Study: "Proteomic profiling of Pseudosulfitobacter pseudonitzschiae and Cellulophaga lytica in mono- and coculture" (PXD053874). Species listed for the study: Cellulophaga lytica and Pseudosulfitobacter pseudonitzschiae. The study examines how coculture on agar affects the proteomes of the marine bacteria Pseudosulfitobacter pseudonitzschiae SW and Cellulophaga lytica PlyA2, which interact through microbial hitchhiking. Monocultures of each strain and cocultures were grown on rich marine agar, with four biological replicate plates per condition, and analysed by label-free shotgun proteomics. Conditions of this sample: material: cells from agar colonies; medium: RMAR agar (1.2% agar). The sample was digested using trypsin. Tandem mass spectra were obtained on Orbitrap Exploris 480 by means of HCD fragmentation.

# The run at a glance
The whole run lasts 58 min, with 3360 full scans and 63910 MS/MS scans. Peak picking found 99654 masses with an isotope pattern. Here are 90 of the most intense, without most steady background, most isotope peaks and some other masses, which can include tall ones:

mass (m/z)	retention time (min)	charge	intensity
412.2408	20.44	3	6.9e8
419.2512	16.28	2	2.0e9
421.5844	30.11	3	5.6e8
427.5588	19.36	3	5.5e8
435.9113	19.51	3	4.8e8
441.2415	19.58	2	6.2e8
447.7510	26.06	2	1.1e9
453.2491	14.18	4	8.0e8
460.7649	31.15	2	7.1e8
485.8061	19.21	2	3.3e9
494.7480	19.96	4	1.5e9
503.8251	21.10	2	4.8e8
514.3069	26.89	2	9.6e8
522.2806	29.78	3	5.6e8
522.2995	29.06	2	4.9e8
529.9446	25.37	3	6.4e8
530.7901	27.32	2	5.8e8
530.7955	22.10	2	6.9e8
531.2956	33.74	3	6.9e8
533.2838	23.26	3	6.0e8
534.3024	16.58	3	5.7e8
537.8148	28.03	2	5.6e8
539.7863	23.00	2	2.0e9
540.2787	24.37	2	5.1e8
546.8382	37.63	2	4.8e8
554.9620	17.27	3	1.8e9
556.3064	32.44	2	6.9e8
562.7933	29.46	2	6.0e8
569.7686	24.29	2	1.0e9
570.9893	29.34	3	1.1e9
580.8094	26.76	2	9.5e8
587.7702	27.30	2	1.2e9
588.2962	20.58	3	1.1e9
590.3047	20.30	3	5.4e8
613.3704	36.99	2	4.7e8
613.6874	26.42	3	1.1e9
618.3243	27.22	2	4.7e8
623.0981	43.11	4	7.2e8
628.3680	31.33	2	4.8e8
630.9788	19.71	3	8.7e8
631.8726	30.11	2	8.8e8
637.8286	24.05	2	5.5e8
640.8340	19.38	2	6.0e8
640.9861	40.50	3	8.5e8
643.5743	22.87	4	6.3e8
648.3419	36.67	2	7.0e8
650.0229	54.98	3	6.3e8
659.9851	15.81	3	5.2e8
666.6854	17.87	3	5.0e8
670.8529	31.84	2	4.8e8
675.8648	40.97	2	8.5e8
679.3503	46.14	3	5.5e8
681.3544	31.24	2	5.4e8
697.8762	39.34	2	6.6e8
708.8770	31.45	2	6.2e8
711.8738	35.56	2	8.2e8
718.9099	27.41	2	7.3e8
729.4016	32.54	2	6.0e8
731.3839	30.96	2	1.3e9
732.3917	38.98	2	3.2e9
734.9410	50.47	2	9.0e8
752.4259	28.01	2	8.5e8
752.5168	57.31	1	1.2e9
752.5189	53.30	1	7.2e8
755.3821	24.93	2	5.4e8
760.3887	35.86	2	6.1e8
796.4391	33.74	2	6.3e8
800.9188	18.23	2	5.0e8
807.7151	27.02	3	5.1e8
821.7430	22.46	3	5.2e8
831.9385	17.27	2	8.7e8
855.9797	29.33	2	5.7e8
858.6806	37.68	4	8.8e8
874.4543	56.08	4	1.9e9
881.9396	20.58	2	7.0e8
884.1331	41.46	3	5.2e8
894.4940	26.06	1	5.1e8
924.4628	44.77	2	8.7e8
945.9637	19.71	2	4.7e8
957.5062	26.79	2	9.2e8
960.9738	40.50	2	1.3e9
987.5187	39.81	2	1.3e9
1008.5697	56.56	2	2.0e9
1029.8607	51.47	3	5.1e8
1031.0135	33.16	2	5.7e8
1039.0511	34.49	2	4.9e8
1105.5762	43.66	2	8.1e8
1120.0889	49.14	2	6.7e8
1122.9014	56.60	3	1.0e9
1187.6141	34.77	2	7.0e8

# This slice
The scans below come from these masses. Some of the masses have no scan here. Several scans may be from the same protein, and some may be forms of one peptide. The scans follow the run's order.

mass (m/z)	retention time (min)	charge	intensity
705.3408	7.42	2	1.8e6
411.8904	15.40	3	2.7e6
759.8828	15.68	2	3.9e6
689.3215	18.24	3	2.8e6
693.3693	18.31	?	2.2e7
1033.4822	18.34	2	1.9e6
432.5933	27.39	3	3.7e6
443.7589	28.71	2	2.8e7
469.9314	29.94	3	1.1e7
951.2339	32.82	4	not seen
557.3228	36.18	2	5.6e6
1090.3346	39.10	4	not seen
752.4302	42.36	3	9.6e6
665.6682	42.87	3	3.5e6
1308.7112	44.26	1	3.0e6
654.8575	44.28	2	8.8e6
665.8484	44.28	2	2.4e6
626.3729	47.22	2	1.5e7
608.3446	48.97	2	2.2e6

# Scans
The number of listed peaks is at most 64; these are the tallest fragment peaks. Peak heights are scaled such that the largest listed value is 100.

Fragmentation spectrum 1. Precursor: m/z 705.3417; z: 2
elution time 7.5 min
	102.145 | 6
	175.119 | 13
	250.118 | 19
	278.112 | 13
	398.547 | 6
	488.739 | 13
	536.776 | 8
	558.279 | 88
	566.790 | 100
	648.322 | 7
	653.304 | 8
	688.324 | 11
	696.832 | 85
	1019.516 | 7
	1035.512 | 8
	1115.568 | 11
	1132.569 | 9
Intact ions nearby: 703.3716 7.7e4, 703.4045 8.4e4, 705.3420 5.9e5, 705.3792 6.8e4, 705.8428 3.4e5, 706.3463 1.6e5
Fragment ions: nothing assigned
ID: unidentified

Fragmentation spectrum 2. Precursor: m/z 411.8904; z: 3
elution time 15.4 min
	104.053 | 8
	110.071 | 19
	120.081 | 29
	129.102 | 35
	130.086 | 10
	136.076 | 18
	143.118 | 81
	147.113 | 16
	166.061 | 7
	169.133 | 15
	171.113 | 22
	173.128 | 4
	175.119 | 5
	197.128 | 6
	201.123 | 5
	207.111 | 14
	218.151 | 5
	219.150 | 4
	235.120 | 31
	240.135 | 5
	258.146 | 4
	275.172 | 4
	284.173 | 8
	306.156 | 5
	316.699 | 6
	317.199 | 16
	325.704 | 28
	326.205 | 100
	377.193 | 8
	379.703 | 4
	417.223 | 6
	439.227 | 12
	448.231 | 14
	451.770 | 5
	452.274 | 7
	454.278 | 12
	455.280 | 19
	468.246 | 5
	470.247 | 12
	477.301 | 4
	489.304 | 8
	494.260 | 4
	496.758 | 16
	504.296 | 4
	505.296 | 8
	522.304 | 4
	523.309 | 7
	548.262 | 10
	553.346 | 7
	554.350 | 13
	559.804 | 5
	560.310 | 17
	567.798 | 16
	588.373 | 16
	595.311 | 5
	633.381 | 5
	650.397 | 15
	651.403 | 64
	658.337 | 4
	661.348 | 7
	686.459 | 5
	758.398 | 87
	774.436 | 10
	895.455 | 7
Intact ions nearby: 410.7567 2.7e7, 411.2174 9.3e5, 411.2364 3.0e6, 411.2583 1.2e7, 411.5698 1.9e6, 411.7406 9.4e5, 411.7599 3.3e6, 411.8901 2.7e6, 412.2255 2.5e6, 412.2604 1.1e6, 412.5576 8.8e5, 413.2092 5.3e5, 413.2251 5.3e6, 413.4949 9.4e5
Fragment ions:
104.053,imm. M
110.071,imm. H
143.118,a2
171.113,b2
175.119,y1
240.135,internal AAP
306.156,internal APH
377.193,internal AAPH
379.703,y7++
417.223,y4
448.231,y8++
470.247,internal PLMGA
496.758,y9++
548.262,y5
567.798,y11++
661.348,y6
758.398,y7
895.455,y8
ID: VAAPHPLMGANR - confident

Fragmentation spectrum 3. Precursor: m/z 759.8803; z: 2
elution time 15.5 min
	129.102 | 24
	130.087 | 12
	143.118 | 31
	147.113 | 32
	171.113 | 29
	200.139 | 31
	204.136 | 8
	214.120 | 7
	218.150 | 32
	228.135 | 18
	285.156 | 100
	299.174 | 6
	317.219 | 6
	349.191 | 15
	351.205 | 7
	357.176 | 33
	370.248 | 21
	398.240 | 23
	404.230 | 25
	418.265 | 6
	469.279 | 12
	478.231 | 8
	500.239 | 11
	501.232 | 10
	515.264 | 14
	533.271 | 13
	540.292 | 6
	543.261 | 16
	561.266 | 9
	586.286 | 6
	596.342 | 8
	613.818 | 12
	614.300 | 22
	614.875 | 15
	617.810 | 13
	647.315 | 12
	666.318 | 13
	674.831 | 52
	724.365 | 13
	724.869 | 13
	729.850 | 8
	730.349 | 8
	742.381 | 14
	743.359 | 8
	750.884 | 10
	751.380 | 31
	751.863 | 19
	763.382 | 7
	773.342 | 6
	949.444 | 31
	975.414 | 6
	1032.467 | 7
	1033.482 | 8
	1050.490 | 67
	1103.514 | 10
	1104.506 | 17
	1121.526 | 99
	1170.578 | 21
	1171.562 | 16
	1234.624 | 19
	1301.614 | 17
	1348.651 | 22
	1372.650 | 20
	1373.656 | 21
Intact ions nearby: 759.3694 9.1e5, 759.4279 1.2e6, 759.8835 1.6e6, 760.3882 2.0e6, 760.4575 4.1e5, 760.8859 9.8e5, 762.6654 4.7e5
Fragment ions: nothing assigned
ID: unidentified

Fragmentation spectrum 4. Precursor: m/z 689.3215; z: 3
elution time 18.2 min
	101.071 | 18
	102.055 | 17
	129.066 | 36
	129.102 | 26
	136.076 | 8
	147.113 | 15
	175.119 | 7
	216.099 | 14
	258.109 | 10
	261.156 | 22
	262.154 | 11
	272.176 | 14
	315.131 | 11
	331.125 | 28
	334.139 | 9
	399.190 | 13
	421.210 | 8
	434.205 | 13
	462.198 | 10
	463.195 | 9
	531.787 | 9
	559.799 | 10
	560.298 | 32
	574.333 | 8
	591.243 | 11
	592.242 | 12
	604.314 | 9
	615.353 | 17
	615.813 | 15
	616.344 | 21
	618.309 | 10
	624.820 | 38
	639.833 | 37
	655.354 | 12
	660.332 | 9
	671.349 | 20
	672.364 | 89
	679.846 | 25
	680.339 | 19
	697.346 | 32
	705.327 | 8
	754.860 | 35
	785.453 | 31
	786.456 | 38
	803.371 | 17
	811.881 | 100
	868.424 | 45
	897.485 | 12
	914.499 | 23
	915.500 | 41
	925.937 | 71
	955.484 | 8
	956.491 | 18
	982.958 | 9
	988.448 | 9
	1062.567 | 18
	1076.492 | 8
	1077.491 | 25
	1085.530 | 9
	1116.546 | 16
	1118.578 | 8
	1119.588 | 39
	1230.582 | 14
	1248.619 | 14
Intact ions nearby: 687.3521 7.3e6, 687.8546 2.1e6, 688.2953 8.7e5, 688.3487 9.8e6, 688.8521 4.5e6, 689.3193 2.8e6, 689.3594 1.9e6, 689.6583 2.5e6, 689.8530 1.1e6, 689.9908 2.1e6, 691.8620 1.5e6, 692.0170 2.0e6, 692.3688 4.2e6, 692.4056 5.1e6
Fragment ions:
101.071,imm. Q
102.055,imm. E
136.076,imm. Y
175.119,y1
216.099,b2
331.125,b3
604.314,y9++
639.833,y10++
697.346,y11++
754.860,y12++
803.371,y13-NH3++
811.881,y13++
868.424,y14++
925.937,y15++
982.958,y16++
ID: TNDLNDDATLQYQNERR - confident
Apparently also in the isolation window: GAEGFEIGPKENK (2+), giving b2 129.066, y1 147.113, b3 258.109, y2 261.156, b4 315.131, b5 462.198, b6 591.243, y6 672.364, y7 785.453, y8 914.499

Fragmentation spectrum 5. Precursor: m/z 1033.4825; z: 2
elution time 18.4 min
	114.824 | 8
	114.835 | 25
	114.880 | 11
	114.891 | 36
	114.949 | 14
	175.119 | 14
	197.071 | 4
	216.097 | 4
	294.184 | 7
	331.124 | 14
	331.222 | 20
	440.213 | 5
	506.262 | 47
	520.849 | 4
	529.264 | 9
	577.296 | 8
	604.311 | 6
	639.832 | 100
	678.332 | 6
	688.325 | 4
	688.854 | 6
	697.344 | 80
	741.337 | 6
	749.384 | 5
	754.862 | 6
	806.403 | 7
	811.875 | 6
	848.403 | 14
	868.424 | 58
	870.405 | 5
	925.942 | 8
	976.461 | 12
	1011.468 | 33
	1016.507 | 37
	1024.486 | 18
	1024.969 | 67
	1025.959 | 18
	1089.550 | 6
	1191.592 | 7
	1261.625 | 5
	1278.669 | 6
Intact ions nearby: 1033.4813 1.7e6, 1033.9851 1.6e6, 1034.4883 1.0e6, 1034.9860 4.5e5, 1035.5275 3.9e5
Same neutral mass as scan 4, in a different charge state and at about the same time. The peaks in common include that scan's y1, y9++, y10++, y11++, y12++, y13++, y14++ and y15++.
Fragment ions:
175.119,y1
216.097,b2
331.124,b3
331.222,y2
506.262,internal TLQY
604.311,y9++
639.832,y10++
697.344,y11++
754.862,y12++
811.875,y13++
848.403,y6-NH3
868.424,y14++
925.942,y15++
976.461,y7-NH3
1024.486,p-H2O++
1024.969,p-NH3++
1089.550,y8-NH3
1261.625,y10-NH3
1278.669,y10
ID: TNDLNDDATLQYQNERR - confident

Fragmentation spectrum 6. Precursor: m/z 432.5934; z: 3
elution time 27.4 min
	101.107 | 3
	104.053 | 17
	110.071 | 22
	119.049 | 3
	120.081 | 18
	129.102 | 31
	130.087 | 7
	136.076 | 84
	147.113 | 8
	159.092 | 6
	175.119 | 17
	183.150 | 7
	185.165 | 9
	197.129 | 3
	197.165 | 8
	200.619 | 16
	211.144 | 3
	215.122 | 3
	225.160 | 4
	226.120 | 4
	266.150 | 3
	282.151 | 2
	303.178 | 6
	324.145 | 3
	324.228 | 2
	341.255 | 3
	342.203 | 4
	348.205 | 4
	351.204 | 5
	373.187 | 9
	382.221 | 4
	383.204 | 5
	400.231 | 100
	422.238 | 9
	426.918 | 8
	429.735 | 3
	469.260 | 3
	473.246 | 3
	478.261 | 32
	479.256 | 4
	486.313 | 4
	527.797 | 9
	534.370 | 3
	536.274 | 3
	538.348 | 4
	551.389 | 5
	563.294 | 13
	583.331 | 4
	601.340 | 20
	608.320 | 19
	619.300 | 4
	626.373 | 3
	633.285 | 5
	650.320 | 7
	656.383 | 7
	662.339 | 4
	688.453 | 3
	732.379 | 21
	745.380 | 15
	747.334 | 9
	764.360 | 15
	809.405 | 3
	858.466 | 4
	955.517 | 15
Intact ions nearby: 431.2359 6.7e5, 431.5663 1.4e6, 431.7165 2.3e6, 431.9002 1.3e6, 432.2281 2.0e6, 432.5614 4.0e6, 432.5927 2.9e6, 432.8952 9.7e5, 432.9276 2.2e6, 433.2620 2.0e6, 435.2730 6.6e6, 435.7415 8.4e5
Fragment ions:
101.107,a1
110.071,imm. H
120.081,imm. F
129.102,y1-H2O
130.087,y1-NH3
147.113,y1
159.092,imm. W
211.144,b4-NH3++
225.160,b2-NH3
324.228,b3-NH3
341.255,b3
348.205,internal PIH
351.204,y3
422.238,y4
426.918,p-NH3+++
429.735,y7++
478.261,y8++
527.797,y9++
534.370,b5-NH3
551.389,b5
608.320,y5
662.339,internal PIHWAG
688.453,b6
745.380,y6
858.466,y7
955.517,y8
ID: KIVPIHWAGFK - confident

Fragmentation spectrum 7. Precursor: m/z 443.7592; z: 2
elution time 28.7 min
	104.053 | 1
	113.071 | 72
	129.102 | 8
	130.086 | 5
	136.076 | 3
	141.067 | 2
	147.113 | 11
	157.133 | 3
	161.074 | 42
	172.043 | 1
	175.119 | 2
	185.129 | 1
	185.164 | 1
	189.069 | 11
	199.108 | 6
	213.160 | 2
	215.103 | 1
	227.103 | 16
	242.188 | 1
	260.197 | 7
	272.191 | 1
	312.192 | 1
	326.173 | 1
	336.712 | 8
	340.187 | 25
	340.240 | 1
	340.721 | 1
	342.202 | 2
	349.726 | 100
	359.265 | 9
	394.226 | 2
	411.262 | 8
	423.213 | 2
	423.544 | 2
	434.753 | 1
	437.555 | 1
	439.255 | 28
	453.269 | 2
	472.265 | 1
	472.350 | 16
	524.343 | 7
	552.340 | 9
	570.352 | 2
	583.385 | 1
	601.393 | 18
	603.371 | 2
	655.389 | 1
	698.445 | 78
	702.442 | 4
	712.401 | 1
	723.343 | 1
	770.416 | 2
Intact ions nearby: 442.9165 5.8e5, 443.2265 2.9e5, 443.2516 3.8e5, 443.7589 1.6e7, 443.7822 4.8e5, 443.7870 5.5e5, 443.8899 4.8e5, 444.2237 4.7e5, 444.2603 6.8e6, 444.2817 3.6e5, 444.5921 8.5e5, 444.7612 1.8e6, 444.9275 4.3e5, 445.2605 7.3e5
Fragment ions:
104.053,imm. M
129.102,y1-H2O
130.086,y1-NH3
147.113,y1
161.074,a2
185.164,internal IV-CO
189.069,b2
199.108,internal PE-CO
213.160,internal IV
227.103,internal PE
242.188,y2-H2O
260.197,y2
340.187,internal PEI
340.721,y6-H2O++
342.202,internal EIV
349.726,y6++
359.265,y3
434.753,p-H2O++
439.255,internal PEIV
472.350,y4
552.340,internal PEIVL
583.385,y5-H2O
601.393,y5
698.445,y6
ID: GMPEIVLK - confident

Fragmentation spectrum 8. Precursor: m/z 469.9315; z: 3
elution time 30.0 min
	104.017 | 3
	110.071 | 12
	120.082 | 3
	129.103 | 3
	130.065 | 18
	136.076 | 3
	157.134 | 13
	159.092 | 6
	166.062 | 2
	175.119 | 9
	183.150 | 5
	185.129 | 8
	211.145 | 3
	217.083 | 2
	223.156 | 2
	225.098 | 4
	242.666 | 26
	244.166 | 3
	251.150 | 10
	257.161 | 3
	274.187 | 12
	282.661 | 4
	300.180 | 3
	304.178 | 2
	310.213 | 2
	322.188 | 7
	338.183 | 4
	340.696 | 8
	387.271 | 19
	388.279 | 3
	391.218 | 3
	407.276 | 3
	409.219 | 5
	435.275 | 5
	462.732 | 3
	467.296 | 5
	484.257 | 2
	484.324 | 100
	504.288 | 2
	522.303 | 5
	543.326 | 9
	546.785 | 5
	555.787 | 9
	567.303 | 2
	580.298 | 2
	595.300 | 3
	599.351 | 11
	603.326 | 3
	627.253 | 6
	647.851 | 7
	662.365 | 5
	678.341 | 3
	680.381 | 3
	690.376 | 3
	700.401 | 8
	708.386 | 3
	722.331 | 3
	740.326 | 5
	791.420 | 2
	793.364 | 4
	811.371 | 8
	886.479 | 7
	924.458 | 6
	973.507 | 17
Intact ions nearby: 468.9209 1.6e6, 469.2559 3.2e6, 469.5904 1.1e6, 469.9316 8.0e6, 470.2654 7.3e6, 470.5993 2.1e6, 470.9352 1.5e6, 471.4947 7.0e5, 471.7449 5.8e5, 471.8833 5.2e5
Fragment ions:
110.071,imm. H
157.134,a2
159.092,imm. W
175.119,y1
183.150,internal PI-CO
185.129,b2
211.145,internal PI
217.083,internal TD
223.156,internal LH-CO
225.098,internal HS
242.666,y4++
251.150,internal LH
257.161,y2-NH3
274.187,y2
300.180,y5++
310.213,internal PIV
322.188,internal ALH
338.183,internal LHS
387.271,y3
407.276,a4
409.219,internal ALHS
435.275,b4
462.732,b8++
467.296,y4-NH3
484.324,y4
504.288,b5-H2O
522.303,b5
546.785,y9-H2O++
555.787,y9++
599.351,y5
603.326,y10-H2O++
647.851,y11++
690.376,b6-H2O
700.401,y6
708.386,b6
791.420,b7-H2O
886.479,y7
924.458,b8
973.507,y8
ID: LALHSWTDPIVR - confident

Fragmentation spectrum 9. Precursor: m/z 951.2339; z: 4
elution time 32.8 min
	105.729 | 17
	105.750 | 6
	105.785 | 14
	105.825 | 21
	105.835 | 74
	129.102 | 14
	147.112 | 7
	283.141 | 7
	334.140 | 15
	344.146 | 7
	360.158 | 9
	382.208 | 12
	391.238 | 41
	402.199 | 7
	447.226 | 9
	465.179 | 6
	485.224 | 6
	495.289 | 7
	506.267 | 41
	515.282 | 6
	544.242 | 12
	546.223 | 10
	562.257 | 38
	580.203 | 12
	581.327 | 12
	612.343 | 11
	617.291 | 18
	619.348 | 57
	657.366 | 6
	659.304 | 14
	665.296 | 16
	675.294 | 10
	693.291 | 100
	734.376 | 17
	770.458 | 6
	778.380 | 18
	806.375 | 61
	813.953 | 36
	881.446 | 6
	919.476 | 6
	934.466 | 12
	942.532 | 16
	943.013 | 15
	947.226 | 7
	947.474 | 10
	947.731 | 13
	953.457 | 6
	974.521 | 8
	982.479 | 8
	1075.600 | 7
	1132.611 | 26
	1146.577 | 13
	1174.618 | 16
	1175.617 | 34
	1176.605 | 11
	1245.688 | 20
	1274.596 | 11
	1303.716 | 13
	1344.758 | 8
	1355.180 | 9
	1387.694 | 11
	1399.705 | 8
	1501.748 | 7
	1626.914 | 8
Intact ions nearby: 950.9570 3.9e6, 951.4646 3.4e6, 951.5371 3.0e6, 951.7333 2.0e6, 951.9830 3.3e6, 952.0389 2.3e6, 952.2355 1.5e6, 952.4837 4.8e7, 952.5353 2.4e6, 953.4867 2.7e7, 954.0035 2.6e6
Fragment ions: nothing assigned
ID: no confident match

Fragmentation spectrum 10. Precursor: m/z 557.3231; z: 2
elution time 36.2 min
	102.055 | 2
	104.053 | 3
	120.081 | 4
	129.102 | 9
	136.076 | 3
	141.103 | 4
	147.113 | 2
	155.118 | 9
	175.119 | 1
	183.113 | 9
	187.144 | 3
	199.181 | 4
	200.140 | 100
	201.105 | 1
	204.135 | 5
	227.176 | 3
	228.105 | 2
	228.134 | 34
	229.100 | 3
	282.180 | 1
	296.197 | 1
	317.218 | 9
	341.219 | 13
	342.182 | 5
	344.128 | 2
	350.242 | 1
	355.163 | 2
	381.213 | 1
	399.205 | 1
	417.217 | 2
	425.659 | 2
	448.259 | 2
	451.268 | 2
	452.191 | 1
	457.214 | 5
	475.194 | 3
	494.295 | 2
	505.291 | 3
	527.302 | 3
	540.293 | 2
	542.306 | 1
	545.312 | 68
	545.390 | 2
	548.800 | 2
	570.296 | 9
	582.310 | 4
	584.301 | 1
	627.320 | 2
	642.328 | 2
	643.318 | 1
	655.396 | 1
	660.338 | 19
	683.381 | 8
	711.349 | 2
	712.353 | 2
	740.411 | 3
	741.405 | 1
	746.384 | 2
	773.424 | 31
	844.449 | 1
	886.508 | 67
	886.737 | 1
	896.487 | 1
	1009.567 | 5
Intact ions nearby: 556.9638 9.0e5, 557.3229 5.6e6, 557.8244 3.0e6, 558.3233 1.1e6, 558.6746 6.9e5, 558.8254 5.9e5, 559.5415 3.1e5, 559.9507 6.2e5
Fragment ions:
104.053,imm. M
129.102,y1-H2O
147.113,y1
199.181,internal IL-CO
200.140,a2
201.105,internal PM-CO
204.135,y2
227.176,internal IL
228.134,b2
229.100,internal PM
317.218,y3
341.219,b3
342.182,internal PML
344.128,internal DPM
399.205,internal PMLG
448.259,y4
457.214,internal LDPM
545.312,y5
642.328,y6-H2O
643.318,y6-NH3
660.338,y6
773.424,y7
886.508,y8
ID: NILLDPMLGK - confident

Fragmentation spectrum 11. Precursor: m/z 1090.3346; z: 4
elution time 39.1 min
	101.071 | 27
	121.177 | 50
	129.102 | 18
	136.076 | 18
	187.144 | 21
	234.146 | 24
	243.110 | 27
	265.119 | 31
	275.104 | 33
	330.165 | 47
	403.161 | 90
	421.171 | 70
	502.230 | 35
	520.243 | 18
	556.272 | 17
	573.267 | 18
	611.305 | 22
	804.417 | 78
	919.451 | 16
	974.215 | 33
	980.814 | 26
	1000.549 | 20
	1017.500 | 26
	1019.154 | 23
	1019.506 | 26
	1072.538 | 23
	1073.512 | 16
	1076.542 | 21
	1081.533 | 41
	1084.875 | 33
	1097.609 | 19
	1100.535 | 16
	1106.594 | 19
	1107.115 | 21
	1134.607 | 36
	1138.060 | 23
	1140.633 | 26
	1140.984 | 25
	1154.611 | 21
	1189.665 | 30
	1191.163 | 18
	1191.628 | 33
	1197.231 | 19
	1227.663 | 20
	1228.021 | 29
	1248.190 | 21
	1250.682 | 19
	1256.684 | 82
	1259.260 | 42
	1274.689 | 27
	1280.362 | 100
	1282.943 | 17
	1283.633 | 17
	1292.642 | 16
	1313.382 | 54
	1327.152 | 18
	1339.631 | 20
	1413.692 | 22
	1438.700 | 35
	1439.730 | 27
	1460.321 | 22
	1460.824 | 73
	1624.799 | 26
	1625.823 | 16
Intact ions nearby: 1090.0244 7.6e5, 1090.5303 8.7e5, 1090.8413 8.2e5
Fragment ions: nothing assigned
ID: unassigned

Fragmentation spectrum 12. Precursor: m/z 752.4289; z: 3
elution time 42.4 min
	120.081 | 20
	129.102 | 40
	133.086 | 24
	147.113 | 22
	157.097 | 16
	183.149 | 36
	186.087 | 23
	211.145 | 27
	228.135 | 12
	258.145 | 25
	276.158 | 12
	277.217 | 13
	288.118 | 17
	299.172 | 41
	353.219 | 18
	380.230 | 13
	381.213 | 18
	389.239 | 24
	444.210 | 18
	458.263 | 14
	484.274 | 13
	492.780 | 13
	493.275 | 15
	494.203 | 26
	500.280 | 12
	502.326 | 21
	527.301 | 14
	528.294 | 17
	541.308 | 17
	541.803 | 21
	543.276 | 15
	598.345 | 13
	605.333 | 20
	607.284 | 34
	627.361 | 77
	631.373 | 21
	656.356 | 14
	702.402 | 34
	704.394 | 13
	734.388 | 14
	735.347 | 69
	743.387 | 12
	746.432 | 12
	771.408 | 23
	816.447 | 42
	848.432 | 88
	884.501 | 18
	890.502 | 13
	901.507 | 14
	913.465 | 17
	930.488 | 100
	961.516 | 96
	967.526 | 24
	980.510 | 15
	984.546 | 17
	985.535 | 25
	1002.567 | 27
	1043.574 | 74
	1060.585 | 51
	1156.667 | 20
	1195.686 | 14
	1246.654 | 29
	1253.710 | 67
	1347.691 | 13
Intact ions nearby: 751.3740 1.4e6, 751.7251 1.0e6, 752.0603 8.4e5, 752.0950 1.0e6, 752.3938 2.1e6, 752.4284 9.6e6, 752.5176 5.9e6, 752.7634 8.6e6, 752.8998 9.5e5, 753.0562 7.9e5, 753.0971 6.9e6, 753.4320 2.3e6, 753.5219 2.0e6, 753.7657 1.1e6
Fragment ions:
120.081,imm. F
129.102,y1-H2O
147.113,y1
183.149,internal PL-CO
186.087,b2
211.145,internal PL
228.135,internal LN
258.145,y2-H2O
276.158,y2
299.172,b3
380.230,b4-H2O
381.213,b4-NH3
389.239,y3
458.263,internal KDIT
492.780,b9-H2O++
493.275,b9-NH3++
502.326,y4
527.301,b5-H2O
541.308,b10-H2O++
541.803,b10-NH3++
598.345,b11-NH3++
627.361,y11++
631.373,y5
702.402,y6
746.432,p-H2O+++
771.408,b7-NH3
816.447,y7
901.507,b8
913.465,y8-NH3
930.488,y8
984.546,b9-H2O
985.535,b9-NH3
1002.567,b9
1043.574,y9
1156.667,y10
1195.686,b11-NH3
1253.710,y11
ID: QGIVFKDITPLLNNAEILEK - confident

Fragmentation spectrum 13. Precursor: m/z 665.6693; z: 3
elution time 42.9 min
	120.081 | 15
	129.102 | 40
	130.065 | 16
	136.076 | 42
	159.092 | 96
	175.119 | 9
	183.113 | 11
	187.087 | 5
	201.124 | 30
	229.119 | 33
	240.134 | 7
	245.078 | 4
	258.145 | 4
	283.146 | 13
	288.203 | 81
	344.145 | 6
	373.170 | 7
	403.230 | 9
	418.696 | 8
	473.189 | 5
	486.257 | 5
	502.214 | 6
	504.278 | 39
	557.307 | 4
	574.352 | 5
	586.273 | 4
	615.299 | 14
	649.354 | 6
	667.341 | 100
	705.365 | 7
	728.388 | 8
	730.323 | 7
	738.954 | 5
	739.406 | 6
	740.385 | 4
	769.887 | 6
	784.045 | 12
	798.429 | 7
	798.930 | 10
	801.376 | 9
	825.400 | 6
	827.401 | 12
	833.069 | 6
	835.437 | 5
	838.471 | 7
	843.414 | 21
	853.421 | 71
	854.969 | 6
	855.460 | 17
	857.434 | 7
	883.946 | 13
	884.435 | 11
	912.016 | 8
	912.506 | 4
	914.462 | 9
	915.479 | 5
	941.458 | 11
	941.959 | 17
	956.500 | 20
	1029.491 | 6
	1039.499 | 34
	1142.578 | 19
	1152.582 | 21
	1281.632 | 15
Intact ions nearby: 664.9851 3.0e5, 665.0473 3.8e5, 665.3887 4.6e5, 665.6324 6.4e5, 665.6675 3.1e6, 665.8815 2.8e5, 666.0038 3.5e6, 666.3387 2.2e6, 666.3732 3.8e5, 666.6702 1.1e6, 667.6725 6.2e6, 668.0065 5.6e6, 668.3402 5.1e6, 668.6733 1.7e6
Fragment ions: nothing assigned
ID: none found

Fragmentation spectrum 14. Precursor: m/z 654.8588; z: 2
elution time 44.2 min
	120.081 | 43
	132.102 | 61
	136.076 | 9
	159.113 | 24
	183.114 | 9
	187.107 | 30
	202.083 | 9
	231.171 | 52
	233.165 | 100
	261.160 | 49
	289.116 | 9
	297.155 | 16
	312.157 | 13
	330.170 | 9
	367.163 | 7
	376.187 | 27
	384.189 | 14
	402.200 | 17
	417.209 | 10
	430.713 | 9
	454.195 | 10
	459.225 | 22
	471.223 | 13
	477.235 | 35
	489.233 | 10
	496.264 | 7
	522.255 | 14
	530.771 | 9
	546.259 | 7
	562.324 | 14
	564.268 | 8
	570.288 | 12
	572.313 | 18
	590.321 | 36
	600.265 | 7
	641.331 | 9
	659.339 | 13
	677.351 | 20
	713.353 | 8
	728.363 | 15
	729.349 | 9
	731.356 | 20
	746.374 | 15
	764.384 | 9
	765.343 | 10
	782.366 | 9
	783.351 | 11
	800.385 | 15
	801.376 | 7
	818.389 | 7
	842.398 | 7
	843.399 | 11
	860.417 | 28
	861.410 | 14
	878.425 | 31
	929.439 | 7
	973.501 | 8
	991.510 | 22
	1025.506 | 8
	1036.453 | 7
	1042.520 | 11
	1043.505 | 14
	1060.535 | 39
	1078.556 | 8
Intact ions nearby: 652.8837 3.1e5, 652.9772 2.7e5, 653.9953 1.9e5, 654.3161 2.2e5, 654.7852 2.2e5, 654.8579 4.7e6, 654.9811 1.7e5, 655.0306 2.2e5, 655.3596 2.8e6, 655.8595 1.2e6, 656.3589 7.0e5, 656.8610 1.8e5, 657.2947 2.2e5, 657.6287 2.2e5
Fragment ions:
120.081,imm. F
132.102,y1
159.113,internal SV-CO
187.107,internal SV
202.083,internal SN
231.171,y2
233.165,a2
261.160,b2
289.116,internal SSN
376.187,b3
402.200,internal LSSN
459.225,b4-H2O
477.235,b4
562.324,a5
572.313,b5-H2O
590.321,b5
659.339,b6-H2O
677.351,b6
746.374,b7-H2O
764.384,b7
860.417,b8-H2O
878.425,b8
973.501,b9-H2O
991.510,b9
1060.535,b10-H2O
ID: FIDTLSSNLSVI - confident

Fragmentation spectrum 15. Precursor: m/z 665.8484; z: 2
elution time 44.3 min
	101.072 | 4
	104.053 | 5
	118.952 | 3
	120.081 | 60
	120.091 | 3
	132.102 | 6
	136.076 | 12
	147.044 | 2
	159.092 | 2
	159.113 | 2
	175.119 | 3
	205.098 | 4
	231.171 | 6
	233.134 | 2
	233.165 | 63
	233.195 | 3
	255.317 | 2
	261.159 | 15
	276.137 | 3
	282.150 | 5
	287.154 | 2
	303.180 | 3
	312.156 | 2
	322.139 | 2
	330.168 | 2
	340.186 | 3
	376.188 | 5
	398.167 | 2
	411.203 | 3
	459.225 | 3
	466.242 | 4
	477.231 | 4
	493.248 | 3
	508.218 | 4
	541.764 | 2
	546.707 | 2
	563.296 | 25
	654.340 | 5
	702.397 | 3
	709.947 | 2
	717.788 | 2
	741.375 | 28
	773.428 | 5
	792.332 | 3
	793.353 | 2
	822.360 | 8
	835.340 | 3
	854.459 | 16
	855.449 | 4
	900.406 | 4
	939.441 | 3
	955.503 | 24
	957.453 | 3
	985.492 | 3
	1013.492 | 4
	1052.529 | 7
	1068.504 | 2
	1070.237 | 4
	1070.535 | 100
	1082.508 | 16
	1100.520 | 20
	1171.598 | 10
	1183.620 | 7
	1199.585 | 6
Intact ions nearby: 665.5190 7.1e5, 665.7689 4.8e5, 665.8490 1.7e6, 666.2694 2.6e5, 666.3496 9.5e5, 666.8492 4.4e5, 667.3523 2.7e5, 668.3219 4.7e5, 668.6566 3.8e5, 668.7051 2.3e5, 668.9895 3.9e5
Fragment ions: nothing assigned
ID: unassigned

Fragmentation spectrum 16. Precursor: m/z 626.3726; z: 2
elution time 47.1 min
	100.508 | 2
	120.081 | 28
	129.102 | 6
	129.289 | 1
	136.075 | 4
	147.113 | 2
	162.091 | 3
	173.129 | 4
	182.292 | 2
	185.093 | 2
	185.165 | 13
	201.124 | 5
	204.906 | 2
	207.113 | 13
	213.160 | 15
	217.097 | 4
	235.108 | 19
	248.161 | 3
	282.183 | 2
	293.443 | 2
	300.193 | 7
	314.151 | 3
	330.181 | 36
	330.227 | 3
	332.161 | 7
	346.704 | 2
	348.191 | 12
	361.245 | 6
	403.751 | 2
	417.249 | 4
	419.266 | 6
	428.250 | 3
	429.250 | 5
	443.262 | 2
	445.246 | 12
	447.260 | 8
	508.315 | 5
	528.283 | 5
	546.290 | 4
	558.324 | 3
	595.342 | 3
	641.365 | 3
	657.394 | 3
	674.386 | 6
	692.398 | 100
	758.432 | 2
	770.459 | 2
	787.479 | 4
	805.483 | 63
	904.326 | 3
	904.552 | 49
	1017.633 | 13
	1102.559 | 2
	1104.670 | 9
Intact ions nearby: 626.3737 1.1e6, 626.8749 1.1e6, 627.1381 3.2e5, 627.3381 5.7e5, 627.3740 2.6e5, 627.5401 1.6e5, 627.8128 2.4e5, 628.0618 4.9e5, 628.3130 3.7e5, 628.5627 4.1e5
Fragment ions:
120.081,imm. F
129.102,y1-H2O
147.113,y1
173.129,internal SI-CO
185.093,internal PS
185.165,internal IV-CO
201.124,internal SI
207.113,a2
213.160,internal IV
217.097,b2-H2O
235.108,b2
248.161,y2
282.183,internal SIV-H2O
300.193,internal SIV
314.151,internal PSF-H2O
330.181,b3-H2O
332.161,internal PSF
346.704,y6++
348.191,b3
361.245,y3
419.266,a4
429.250,b4-H2O
445.246,internal LPSF
447.260,b4
508.315,y4
546.290,internal PSFLT
595.342,y5
657.394,b6
674.386,y6-H2O
692.398,y6
787.479,y7-H2O
805.483,y7
904.552,y8
1017.633,y9
1104.670,y10
ID: FSIVLPSFLTK - confident

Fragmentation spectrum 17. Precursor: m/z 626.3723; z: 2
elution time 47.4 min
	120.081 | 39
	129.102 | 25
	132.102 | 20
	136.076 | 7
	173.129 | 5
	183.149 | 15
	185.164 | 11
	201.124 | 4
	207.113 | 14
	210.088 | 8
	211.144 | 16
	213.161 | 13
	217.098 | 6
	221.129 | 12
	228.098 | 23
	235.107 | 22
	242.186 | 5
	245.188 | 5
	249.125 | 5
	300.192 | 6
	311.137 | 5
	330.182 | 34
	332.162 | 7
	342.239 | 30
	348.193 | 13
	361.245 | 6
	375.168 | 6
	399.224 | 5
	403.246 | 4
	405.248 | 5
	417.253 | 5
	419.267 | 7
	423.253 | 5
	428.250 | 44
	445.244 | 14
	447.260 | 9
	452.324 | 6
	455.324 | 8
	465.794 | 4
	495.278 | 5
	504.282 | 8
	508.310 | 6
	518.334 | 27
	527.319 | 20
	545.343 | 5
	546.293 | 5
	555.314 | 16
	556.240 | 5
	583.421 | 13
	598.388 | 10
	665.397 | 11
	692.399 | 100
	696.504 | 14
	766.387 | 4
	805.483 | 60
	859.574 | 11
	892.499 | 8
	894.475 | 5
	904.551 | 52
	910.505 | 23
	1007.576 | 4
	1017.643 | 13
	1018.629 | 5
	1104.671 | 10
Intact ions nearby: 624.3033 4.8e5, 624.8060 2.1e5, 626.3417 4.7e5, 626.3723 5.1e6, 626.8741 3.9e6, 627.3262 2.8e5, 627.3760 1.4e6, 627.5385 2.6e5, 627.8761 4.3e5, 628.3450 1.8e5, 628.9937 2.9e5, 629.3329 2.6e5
The same precursor as scan 16 and at about the same time. Shared peaks include scan 16's b4, y3, y4, y6, y7, y8, y9 and y10.
Fragment ions:
120.081,imm. F
129.102,y1-H2O
173.129,internal SI-CO
183.149,internal LP-CO
185.164,internal IV-CO
201.124,internal SI
207.113,a2
211.144,internal LP
213.161,internal IV
217.098,b2-H2O
235.107,b2
300.192,internal SIV
330.182,b3-H2O
332.162,internal PSF
348.193,b3
361.245,y3
403.246,y7++
419.267,a4
445.244,internal LPSF
447.260,b4
508.310,y4
546.293,internal PSFLT
692.399,y6
805.483,y7
904.551,y8
1017.643,y9
1104.671,y10
ID: FSIVLPSFLTK - confident

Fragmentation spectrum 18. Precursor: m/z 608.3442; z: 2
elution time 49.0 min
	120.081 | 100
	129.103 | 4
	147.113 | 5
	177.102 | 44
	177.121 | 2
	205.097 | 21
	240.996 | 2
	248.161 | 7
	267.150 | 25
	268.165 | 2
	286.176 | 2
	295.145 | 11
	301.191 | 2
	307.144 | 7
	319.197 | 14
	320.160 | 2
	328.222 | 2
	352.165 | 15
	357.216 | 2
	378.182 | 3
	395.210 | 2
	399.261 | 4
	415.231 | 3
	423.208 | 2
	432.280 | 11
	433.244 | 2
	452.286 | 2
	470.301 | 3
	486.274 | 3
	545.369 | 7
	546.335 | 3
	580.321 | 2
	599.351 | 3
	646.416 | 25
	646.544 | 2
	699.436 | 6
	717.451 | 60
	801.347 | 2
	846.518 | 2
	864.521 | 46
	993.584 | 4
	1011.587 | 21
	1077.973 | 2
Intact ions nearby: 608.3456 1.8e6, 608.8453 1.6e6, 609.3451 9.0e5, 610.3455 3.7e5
Fragment ions:
120.081,imm. F
129.103,y1-H2O
147.113,y1
177.102,a2
205.097,b2
248.161,y2
267.150,internal FF-CO
268.165,internal ATL-H2O
286.176,internal ATL
295.145,internal FF
301.191,y3-H2O
319.197,y3
320.160,internal FAT
328.222,internal TLL
352.165,b3
399.261,internal ATLL
432.280,y4
433.244,internal FATL
545.369,y5
646.416,y6
699.436,y7-H2O
717.451,y7
846.518,y8-H2O
864.521,y8
993.584,y9-H2O
1011.587,y9
ID: GFFFATLLATK - confident

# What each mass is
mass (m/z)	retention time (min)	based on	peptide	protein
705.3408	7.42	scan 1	unknown	-
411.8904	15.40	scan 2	VAAPHPLMGANR	Beta-lactamase domain protein (F0RDR4)
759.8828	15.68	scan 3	unknown	-
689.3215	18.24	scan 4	TNDLNDDATLQYQNERR	Lipoprotein (F0RFJ2)
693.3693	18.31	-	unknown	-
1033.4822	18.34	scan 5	TNDLNDDATLQYQNERR	Lipoprotein (F0RFJ2)
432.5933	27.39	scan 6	KIVPIHWAGFK	Beta-lactamase domain protein (F0RDR4)
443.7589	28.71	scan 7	GMPEIVLK	Orotate phosphoribosyltransferase (F0RAL2)
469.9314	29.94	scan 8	LALHSWTDPIVR	Beta-lactamase domain protein (F0RDR4)
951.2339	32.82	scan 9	unknown	-
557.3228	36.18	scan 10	NILLDPMLGK	Beta-lactamase domain protein (F0RDR4)
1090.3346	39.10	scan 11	unknown	-
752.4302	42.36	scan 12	QGIVFKDITPLLNNAEILEK	apt
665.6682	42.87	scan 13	unknown	-
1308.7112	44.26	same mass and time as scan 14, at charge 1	FIDTLSSNLSVI	Orotate phosphoribosyltransferase (F0RAL2)
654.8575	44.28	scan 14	FIDTLSSNLSVI	Orotate phosphoribosyltransferase (F0RAL2)
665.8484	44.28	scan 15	unknown	-
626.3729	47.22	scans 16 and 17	FSIVLPSFLTK	Lipoprotein (F0RFJ2)
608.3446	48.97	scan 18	GFFFATLLATK	apt

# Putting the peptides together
- Scans 2, 6, 8 and 10: 4 peptides of Beta-lactamase domain protein (Celly_2003, F0RDR4). These scans cover residues 119-140 and 309-331 of its 368 residues.
- Scans 4, 5, 16 and 17: 2 peptides of Lipoprotein (Celly_1111, F0RFJ2). These scans cover residues 39-66 of its 192 residues.
- Scans 7 and 14: 2 peptides of Orotate phosphoribosyltransferase (Celly_0570, F0RAL2). These scans cover residues 52-59 and 119-130 of its 130 residues.
- Scans 12 and 18: 2 peptides of Adenine phosphoribosyltransferase (apt, F0RH06). These scans cover residues 16-35 and 59-69 of its 170 residues.